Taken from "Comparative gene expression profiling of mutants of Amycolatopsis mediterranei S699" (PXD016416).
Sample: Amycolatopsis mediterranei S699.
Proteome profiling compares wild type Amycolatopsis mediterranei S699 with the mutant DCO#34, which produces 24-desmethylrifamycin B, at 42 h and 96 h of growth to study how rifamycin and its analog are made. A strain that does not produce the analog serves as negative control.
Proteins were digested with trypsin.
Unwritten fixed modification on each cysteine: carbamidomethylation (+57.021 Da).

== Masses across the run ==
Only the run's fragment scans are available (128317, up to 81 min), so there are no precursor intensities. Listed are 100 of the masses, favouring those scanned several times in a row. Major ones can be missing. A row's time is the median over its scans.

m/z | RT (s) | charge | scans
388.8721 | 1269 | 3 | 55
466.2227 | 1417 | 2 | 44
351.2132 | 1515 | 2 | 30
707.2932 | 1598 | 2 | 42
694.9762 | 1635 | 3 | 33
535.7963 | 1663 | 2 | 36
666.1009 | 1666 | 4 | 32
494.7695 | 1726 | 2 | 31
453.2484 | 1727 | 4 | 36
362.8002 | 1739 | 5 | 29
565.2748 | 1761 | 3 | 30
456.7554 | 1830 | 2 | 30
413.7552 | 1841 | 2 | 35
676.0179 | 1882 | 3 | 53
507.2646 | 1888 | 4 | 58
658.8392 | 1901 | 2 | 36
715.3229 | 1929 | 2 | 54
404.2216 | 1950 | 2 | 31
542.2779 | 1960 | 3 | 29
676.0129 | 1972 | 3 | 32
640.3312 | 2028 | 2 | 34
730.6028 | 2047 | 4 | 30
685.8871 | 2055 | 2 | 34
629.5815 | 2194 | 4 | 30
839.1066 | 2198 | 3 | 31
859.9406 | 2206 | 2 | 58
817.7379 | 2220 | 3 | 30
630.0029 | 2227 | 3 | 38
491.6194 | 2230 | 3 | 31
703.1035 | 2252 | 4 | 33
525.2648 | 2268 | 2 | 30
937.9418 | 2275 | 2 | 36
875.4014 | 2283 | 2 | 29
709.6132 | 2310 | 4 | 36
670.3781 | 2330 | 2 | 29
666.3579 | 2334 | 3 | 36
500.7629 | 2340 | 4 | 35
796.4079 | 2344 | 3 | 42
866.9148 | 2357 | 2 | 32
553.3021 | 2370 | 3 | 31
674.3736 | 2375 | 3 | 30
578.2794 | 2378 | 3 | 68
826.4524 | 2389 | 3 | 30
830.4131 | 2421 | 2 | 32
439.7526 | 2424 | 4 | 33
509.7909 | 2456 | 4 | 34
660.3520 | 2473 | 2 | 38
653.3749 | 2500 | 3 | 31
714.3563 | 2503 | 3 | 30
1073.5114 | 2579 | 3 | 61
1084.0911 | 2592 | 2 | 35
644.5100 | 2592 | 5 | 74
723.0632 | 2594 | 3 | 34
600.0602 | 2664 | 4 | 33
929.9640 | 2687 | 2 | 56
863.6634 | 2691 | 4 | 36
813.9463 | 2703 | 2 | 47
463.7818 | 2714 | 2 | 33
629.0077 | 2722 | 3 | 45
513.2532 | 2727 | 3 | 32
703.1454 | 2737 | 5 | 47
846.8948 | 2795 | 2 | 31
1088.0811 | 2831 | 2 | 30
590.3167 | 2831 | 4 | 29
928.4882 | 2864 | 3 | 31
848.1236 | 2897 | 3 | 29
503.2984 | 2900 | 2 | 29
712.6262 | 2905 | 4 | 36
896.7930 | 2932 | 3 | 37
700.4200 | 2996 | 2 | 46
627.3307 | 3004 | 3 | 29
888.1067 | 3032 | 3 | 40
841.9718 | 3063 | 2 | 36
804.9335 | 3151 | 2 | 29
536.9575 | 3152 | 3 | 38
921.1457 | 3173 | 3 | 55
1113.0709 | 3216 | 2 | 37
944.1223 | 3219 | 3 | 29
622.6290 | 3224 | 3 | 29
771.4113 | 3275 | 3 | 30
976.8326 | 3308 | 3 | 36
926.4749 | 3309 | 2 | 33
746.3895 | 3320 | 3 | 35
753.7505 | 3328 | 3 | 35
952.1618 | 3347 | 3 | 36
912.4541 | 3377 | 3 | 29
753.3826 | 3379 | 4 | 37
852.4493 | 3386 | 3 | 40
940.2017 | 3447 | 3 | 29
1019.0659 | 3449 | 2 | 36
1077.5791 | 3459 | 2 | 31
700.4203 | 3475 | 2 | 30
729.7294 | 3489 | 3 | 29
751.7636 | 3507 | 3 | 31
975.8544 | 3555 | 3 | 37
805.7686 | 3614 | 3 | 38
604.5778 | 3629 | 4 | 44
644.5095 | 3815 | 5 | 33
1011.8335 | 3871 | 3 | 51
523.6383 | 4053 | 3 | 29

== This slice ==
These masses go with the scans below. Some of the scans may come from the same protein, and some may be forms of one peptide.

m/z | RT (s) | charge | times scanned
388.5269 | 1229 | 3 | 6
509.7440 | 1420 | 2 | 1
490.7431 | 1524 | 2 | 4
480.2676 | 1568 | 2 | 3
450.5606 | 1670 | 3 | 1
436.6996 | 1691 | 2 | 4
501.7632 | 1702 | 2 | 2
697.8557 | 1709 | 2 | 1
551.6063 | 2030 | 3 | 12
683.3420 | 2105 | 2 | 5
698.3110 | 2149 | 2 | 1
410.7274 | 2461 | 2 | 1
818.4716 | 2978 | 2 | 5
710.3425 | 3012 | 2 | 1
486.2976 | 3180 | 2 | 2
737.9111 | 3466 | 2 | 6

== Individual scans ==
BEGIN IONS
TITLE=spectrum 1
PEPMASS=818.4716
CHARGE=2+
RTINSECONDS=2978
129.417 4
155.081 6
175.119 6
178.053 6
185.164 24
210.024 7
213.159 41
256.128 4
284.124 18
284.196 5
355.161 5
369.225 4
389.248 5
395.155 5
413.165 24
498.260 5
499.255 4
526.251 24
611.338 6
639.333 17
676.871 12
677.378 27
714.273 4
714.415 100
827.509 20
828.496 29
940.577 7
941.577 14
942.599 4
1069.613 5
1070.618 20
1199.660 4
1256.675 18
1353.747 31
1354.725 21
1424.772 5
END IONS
Assignment: VLAPGEELIPVETIR - secure
Source protein: Prephenate dehydratase (RAM_00920, A0A9R0U5M2)
Fragment ions: y1 +R 175.119, y3 +TI 389.248, y6 +PVE 714.415, y7 +I 827.509, y8 +L 940.577, y9 +E 1069.613, y12 2+ +PGE 676.871, b2 +VL 213.159, b3 +A 284.196, a2 185.164, internal PG 155.081, internal PGE 284.124, internal APGE 355.161, internal PGEE 413.165, internal PGEEL 526.251, internal PGEELI 639.333

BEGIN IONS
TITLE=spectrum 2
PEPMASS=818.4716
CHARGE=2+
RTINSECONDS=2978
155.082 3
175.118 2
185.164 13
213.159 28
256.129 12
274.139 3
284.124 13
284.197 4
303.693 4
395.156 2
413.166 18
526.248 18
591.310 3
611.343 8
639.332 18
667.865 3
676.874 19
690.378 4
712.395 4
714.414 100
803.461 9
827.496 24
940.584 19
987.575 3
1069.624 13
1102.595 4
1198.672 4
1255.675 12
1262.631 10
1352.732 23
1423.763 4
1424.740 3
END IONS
Same precursor as scan 1 and at about the same time. Shared peaks include that scan's b2, b3, y1, y6, y7, y8, y9 and y12 2+.
Assignment: VLAPGEELIPVETIR - secure
Source protein: Prephenate dehydratase (RAM_00920, A0A9R0U5M2)
Fragment ions: y1 +R 175.118, y6 714.414, y7 +I 827.496, y8 +L 940.584, y9 +E 1069.624, y10 +E 1198.672, y11 +G 1255.675, y12 +P 1352.732, y12 2+ 676.874, y13 +A 1423.763, y13 2+ 712.395, b2 +VL 213.159, b3 +A 284.197, y12-H2O 2+ 667.865, a2 185.164, internal PG 155.082, internal PGE 284.124, internal PGEE 413.166, internal PGEEL 526.248, internal PGEELI 639.332
Looks chimeric with: SSVVCDALLVDTISR, charge 2, m/z 817.93; its peaks: b3 274.139, y5 591.310, y6 690.378, y7 803.461, y11 1262.631

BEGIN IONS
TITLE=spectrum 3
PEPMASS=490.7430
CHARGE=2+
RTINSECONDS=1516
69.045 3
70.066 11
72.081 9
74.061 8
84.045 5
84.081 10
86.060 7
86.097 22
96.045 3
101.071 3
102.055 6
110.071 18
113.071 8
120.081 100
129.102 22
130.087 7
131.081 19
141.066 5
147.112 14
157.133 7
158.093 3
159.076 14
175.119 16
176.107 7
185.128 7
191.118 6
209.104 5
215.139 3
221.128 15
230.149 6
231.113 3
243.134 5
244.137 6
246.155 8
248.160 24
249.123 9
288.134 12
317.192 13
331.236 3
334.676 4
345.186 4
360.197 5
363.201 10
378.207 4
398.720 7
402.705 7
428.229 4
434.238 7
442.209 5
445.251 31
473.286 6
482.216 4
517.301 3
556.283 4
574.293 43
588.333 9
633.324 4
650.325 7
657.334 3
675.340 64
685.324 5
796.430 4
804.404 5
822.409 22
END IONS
Assignment: GTFTEQAAR - secure
Source protein: Prephenate dehydratase (RAM_00920, A0A9R0U5M2)
Fragment ions: y1 +R 175.119, y2 +A 246.155, y3 +A 317.192, y4 +Q 445.251, y5 +E 574.293, y6 +T 675.340, y7 +F 822.409, b2 +GT 159.076, y1-NH3 158.093, y4-NH3 428.229, y5-H2O 556.283, y6-H2O 657.334, y7-H2O 804.404, y7-H2O 2+ 402.705, b2-H2O 141.066, b3-H2O 288.134, a2 131.081, internal TF-CO 221.128, internal TF-H2O 231.113, internal TF 249.123, imm. T 74.061, imm. E-H2O 84.045, imm. Q 101.071, imm. E 102.055, imm. F 120.081
Looks chimeric with: IAAHAADLAK, charge 2, m/z 490.78; its peaks: y1 147.112, b2 185.128, y3 331.236, y5 517.301, y6 588.333, b7 650.325, y8 796.430

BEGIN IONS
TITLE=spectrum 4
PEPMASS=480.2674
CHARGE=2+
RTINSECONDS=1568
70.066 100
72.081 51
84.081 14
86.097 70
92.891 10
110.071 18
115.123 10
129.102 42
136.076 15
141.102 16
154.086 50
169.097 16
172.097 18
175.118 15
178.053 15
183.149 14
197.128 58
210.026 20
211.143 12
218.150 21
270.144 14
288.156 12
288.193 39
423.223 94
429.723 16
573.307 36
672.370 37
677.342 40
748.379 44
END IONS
Assignment: TSVVAAAANR - probable
Source protein: Prephenate dehydratase (RAM_00920, A0A9R0U5M2)
Fragment ions: y1 +R 175.118, y6 573.307, y7 +V 672.370, b3 +TSV 288.156, b3-H2O 270.144, imm. V 72.081

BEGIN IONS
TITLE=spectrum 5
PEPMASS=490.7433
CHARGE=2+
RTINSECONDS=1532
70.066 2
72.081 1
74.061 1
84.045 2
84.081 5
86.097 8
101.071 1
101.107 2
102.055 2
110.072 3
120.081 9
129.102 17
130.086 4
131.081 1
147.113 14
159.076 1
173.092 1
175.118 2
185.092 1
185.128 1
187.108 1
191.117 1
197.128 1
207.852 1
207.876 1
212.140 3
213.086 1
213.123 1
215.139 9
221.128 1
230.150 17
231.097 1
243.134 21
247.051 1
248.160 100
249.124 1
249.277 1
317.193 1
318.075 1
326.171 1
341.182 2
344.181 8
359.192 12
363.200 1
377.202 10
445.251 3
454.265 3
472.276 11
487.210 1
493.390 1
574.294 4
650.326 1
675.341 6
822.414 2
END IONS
Same precursor as scan 3 and at about the same time. Recurring here: that scan's b2, y1, y3, y4, y5, y6 and y7.
Assignment: GTFTEQAAR - probable
Source protein: Prephenate dehydratase (RAM_00920, A0A9R0U5M2)
Fragment ions: y1 +R 175.118, y3 +AA 317.193, y4 +Q 445.251, y5 +E 574.294, y6 +T 675.341, y7 +F 822.414, b2 +GT 159.076, a2 131.081, imm. T 74.061, imm. E-H2O 84.045, imm. Q 101.071, imm. E 102.055, imm. F 120.081

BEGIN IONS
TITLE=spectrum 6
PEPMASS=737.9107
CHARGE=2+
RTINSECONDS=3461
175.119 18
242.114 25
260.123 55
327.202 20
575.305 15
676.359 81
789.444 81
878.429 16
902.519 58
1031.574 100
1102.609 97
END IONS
Assignment: TGTLAELLTELASR - secure
Source protein: Prephenate dehydratase (RAM_00920, A0A9R0U5M2)
Fragment ions: y1 +R 175.119, y5 575.305, y6 +T 676.359, y7 +L 789.444, y8 +L 902.519, y9 +E 1031.574, y10 +A 1102.609, b3 +TGT 260.123, b3-H2O 242.114

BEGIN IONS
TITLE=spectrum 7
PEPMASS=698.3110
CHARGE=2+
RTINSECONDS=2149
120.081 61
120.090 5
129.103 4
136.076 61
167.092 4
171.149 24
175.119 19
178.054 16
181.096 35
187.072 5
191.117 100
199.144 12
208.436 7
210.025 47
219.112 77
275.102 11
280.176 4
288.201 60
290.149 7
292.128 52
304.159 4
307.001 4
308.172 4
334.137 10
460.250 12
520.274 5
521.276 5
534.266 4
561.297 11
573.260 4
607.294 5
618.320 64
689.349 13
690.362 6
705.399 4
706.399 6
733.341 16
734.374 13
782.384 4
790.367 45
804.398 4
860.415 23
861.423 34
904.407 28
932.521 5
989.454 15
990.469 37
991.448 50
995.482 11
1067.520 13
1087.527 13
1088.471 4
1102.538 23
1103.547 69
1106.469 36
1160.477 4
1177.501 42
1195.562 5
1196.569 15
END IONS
Assignment: AFADSNGDGTGDLR - secure
Source protein: maltose alpha-D-glucosyltransferase (RAM_13195, A0A9R0U7X8)
Fragment ions: y1 +R 175.119, y2 +L 288.201, y4 +GD 460.250, y5 +T 561.297, y6 +G 618.320, y7 +D 733.341, y8 +G 790.367, y9 +N 904.407, y10 +S 991.448, y11 +D 1106.469, y12 +A 1177.501, b2 +AF 219.112, b3 +A 290.149, y12-NH3 1160.477, a2 191.117, internal AD 187.072, internal FAD 334.137, imm. F 120.081

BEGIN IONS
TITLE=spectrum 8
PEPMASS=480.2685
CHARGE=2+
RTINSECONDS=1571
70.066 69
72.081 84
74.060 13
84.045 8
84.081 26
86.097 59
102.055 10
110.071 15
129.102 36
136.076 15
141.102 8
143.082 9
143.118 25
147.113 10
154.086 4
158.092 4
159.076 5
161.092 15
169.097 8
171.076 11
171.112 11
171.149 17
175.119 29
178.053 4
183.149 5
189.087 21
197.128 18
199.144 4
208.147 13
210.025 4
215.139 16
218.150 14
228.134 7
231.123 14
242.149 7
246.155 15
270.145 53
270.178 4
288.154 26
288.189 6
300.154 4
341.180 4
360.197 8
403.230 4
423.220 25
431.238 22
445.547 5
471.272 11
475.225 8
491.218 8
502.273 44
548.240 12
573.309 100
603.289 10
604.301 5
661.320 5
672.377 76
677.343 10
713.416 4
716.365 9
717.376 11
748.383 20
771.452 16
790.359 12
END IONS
The same precursor as scan 4 and at about the same time. Shared peaks include scan 4's b3, y1, y6 and y7.
Assignment: TSVVAAAANR - secure
Source protein: Prephenate dehydratase (RAM_00920, A0A9R0U5M2)
Fragment ions: y1 +R 175.119, y3 +AN 360.197, y4 +A 431.238, y5 +A 502.273, y6 +A 573.309, y7 +V 672.377, y8 +V 771.452, b2 +TS 189.087, b3 +V 288.154, y1-NH3 158.092, b2-H2O 171.076, b3-H2O 270.145, a1 74.060, a2 161.092, internal AA 143.082, internal VA-CO 143.118, internal VA 171.112, internal VV-CO 171.149, internal VV 199.144, internal VAA 242.149, imm. V 72.081

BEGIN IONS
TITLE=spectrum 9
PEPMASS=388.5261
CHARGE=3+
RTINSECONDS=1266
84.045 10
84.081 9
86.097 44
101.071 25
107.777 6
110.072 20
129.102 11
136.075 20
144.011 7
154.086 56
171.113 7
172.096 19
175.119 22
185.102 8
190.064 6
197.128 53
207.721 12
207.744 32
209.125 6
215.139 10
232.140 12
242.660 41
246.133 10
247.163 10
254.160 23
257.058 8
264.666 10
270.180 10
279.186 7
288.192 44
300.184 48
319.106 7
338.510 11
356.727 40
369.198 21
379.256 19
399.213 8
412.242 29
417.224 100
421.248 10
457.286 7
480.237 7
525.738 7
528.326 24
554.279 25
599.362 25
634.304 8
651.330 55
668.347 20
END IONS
Assignment: no reliable match
Several fragments fit a peptide of similar m/z: RPYPPGQHGR, charge 3, m/z 388.87; its peaks: y1 175.119, y2 232.140, b2 254.160, y3 369.198, b3 417.224, y5 554.279, y6 651.330, b6 668.347

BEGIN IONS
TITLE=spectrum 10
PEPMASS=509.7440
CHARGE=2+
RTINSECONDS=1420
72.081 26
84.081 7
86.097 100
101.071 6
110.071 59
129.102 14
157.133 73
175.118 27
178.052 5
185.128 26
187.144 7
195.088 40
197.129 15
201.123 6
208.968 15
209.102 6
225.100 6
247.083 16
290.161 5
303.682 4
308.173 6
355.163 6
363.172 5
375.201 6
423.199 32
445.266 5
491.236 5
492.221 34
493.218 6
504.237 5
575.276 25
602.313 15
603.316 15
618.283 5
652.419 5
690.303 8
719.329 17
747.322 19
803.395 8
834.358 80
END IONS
Assignment: ALSGDAEAER - secure
Source protein: PucR family transcriptional regulator (RAM_10695, A0A9R0U7F0)
Fragment ions: y1 +R 175.118, y3 +AE 375.201, y4 +E 504.237, y5 +A 575.276, y6 +D 690.303, y7 +G 747.322, y8 +S 834.358, b2 +AL 185.128, a2 157.133, internal LS 201.123, imm. L/I 86.097

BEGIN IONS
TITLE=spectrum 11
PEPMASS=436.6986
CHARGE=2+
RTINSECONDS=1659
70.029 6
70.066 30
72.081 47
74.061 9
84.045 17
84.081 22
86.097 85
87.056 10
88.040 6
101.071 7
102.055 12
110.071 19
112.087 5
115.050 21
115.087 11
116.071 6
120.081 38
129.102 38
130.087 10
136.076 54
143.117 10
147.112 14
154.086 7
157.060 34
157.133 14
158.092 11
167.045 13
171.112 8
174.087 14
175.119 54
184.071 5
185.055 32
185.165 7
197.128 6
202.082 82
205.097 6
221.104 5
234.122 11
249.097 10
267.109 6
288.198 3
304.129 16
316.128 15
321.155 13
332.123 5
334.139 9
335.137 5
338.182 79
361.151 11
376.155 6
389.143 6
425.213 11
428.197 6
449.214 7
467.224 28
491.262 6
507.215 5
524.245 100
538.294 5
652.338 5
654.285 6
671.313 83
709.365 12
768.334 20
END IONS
Assignment: SNFGEYR - secure
Source protein: Prephenate dehydratase (RAM_00920, A0A9R0U5M2)
Fragment ions: y1 +R 175.119, y2 +Y 338.182, y3 +E 467.224, y4 +G 524.245, y5 +F 671.313, b2 +SN 202.082, y1-NH3 158.092, y3-H2O 449.214, y4-NH3 507.215, y5-NH3 654.285, y6-NH3 768.334, b2-H2O 184.071, b2-NH3 185.055, b3-NH3 332.123, b4-NH3 389.143, a2 174.087, a3 321.155, internal FG 205.097, internal FGE-H2O 316.128, internal FGE 334.139, imm. E-H2O 84.045, imm. N 87.056, imm. E 102.055, imm. R-NH3 112.087, imm. F 120.081, imm. Y 136.076

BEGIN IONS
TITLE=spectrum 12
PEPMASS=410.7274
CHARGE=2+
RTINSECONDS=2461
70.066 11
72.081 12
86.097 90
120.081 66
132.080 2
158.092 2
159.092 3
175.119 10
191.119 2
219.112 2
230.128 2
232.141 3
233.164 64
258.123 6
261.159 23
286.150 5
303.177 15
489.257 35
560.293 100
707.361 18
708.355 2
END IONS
Assignment: LFAWAGR - secure
Source protein: DedA-like membrane protein (RAM_45630, A0A9R0UE46)
Fragment ions: y1 +R 175.119, y2 +G 232.141, y3 +A 303.177, y4 +W 489.257, y5 +A 560.293, y6 +F 707.361, b2 +LF 261.159, y1-NH3 158.092, y3-NH3 286.150, a2 233.164, internal FA-CO 191.119, internal FA 219.112, internal AW-CO 230.128, internal AW 258.123, imm. L/I 86.097, imm. F 120.081, imm. W 159.092

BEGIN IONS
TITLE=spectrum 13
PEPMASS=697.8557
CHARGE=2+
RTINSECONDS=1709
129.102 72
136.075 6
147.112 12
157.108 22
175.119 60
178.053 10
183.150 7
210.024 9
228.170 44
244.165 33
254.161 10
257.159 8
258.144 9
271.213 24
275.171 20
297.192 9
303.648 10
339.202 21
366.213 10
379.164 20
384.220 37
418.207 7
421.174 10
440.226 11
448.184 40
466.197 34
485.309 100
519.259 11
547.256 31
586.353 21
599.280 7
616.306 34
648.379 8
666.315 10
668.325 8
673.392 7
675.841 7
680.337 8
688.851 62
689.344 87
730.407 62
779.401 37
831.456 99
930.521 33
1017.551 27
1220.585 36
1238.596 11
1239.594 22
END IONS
Assignment: RPGELPEPTGADR - secure
Source protein: Prephenate dehydratase (RAM_00920, A0A9R0U5M2)
Fragment ions: y1 +R 175.119, y4 +GAD 418.207, y5 +T 519.259, y6 +P 616.306, y12 1238.596, b2 +RP 254.161, b4 +GE 440.226, b7 +LPE 779.401, b12 1220.585, y1-H2O 157.108, y6-NH3 599.280, precursor-H2O 2+ 688.851, precursor-NH3 2+ 689.344

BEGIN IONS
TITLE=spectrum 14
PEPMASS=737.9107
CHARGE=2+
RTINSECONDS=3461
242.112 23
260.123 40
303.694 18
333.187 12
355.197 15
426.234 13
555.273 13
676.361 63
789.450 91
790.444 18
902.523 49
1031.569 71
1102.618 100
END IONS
Same precursor as scan 6 and at about the same time. The peaks in common include scan 6's b3, y6, y7, y8, y9 and y10.
Assignment: TGTLAELLTELASR - secure
Source protein: Prephenate dehydratase (RAM_00920, A0A9R0U5M2)
Fragment ions: y3 +ASR 333.187, y6 +TEL 676.361, y7 +L 789.450, y8 +L 902.523, y9 +E 1031.569, y10 +A 1102.618, b3 +TGT 260.123, b3-H2O 242.112, b4-H2O 355.197, b5-H2O 426.234, b6-H2O 555.273

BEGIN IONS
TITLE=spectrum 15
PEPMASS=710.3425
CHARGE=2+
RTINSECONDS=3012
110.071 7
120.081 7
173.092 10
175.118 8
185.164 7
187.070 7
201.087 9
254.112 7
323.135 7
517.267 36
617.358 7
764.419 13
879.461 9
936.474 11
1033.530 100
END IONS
Assignment: EAADPGDFLESLR - secure
Source protein: GTP diphosphokinase (RAM_26970, A0A9R0UAM0)
Fragment ions: y1 +R 175.118, y5 617.358, y6 +F 764.419, y7 +D 879.461, y8 +G 936.474, y9 +P 1033.530, y9 2+ 517.267, b2 +EA 201.087, b3-H2O 254.112, a2 173.092, internal AD 187.070, imm. F 120.081

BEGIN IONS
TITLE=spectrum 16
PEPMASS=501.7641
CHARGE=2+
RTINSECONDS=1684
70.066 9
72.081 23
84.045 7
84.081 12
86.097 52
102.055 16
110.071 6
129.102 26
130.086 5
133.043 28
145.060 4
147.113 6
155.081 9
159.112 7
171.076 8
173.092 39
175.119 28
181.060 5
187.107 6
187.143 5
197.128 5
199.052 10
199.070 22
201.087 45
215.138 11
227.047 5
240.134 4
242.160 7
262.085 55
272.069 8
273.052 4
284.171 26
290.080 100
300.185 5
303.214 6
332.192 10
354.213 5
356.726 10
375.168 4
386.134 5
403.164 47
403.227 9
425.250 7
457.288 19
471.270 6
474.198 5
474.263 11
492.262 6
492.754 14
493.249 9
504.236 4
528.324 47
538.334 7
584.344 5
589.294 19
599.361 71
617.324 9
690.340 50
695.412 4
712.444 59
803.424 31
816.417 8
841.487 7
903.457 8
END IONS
Assignment: VSAQLNQDK - probable
Source protein: Nitrate ABC transporter substrate-binding protein (RAM_10115, A0A9R0U7D9)
Fragment ions: y1 +K 147.113, y4 +NQD 504.236, y5 +L 617.324, y7 +AQ 816.417, y8 +S 903.457, b2 +VS 187.107, y1-H2O 129.102, y1-NH3 130.086, b3-H2O 240.134, a2 159.112, precursor-H2O 2+ 492.754, precursor-NH3 2+ 493.249, imm. V 72.081, imm. Q-NH3 84.045, imm. K-NH3 84.081, imm. L/I 86.097
Looks chimeric with: AEITDAAGQK, charge 2, m/z 502.26; its peaks: b2 201.087, y3 332.192, y4 403.227, y5 474.263, y6 589.294, y7 690.340, y8 803.424

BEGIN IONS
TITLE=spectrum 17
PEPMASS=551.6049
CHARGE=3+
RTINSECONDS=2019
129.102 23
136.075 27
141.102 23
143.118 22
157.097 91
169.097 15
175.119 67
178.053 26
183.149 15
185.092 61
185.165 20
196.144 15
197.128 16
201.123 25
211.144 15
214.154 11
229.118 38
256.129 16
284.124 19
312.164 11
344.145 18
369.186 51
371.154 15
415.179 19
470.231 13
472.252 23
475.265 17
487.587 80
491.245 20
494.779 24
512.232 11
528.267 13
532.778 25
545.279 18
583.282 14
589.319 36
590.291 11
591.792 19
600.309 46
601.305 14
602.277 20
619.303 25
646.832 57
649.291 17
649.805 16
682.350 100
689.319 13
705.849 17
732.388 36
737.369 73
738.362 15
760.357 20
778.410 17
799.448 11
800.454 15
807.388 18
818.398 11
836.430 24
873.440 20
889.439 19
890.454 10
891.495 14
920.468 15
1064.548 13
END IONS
Assignment: not identified

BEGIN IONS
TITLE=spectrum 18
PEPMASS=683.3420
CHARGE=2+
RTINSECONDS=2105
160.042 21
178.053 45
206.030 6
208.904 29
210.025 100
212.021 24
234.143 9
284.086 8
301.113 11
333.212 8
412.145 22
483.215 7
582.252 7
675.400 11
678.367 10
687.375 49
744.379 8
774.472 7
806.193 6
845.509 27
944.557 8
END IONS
Assignment: no peptide assigned

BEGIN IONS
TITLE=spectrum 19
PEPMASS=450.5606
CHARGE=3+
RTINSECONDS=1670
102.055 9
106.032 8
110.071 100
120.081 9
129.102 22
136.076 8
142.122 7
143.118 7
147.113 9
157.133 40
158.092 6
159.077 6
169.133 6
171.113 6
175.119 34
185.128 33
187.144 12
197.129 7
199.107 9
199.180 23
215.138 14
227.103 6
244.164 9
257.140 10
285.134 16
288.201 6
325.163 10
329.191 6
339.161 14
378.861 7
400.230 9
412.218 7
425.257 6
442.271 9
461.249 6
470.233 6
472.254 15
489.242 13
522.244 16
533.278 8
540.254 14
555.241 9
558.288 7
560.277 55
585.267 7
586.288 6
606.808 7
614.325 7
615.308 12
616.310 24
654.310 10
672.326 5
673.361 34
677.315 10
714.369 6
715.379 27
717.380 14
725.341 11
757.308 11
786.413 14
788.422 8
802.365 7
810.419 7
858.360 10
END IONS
Assignment: HFGPTHIANAER - secure
Source protein: DedA-like membrane protein (RAM_45630, A0A9R0UE46)
Fragment ions: y1 +R 175.119, y4 +NAE 489.242, y5 +A 560.277, y6 +I 673.361, y7 +H 810.419, y10 2+ +GPT 533.278, y11 2+ +F 606.808, b2 +HF 285.134, b5 +GPT 540.254, b6 +H 677.315, b6 2+ 339.161, y1-NH3 158.092, b5-H2O 522.244, a2 257.140, internal IA-CO 157.133, internal PT-CO 171.113, internal IA 185.128, internal PT 199.107, imm. E 102.055, imm. H 110.071, imm. F 120.081

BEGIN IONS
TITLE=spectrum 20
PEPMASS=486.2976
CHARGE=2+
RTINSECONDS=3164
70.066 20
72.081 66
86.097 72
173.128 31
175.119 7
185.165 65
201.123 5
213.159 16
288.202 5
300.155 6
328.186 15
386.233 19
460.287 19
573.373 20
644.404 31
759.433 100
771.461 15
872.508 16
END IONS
Assignment: VLDALTALR - secure
Source protein: Prephenate dehydratase (RAM_00920, A0A9R0U5M2)
Fragment ions: y1 +R 175.119, y2 +L 288.202, y4 +TA 460.287, y5 +L 573.373, y6 +A 644.404, y7 +D 759.433, b2 +VL 213.159, b3 +D 328.186, a2 185.165, internal LDA 300.155, imm. V 72.081, imm. L/I 86.097

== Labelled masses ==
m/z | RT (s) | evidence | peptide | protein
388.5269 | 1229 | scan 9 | unassigned | -
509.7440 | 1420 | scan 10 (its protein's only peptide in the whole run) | ALSGDAEAER | PucR family transcriptional regulator (A0A9R0U7F0) (rests on one peptide)
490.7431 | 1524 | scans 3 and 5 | GTFTEQAAR | Prephenate dehydratase (A0A9R0U5M2)
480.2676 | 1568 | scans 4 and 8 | TSVVAAAANR | Prephenate dehydratase (A0A9R0U5M2)
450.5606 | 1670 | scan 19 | HFGPTHIANAER | DedA-like membrane protein (A0A9R0UE46)
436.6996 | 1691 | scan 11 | SNFGEYR | Prephenate dehydratase (A0A9R0U5M2)
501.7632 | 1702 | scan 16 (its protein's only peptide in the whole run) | VSAQLNQDK | Nitrate ABC transporter substrate-binding protein (A0A9R0U7D9) (rests on one peptide)
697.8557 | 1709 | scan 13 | RPGELPEPTGADR | Prephenate dehydratase (A0A9R0U5M2)
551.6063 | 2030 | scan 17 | unassigned | -
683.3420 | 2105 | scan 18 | unassigned | -
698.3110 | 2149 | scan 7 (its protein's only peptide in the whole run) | AFADSNGDGTGDLR | maltose alpha-D-glucosyltransferase (A0A9R0U7X8) (rests on one peptide)
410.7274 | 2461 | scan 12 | LFAWAGR | DedA-like membrane protein (A0A9R0UE46)
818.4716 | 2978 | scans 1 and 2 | VLAPGEELIPVETIR | Prephenate dehydratase (A0A9R0U5M2)
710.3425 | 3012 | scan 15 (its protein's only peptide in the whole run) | EAADPGDFLESLR | GTP diphosphokinase (A0A9R0UAM0) (rests on one peptide)
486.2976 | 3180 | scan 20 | VLDALTALR | Prephenate dehydratase (A0A9R0U5M2)
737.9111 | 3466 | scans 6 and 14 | TGTLAELLTELASR | Prephenate dehydratase (A0A9R0U5M2)

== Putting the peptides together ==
- Scans 1, 2, 3, 4, 5, 6, 8, 11, 13, 14 and 20: 7 peptides of Prephenate dehydratase (RAM_00920, A0A9R0U5M2). These scans cover residues 11-34, 177-213, 227-233 and 247-255 of its 302 residues.
- Scans 12 and 19: 2 peptides of DedA-like membrane protein (RAM_45630, A0A9R0UE46). These scans cover residues 82-88 and 93-104 of its 213 residues.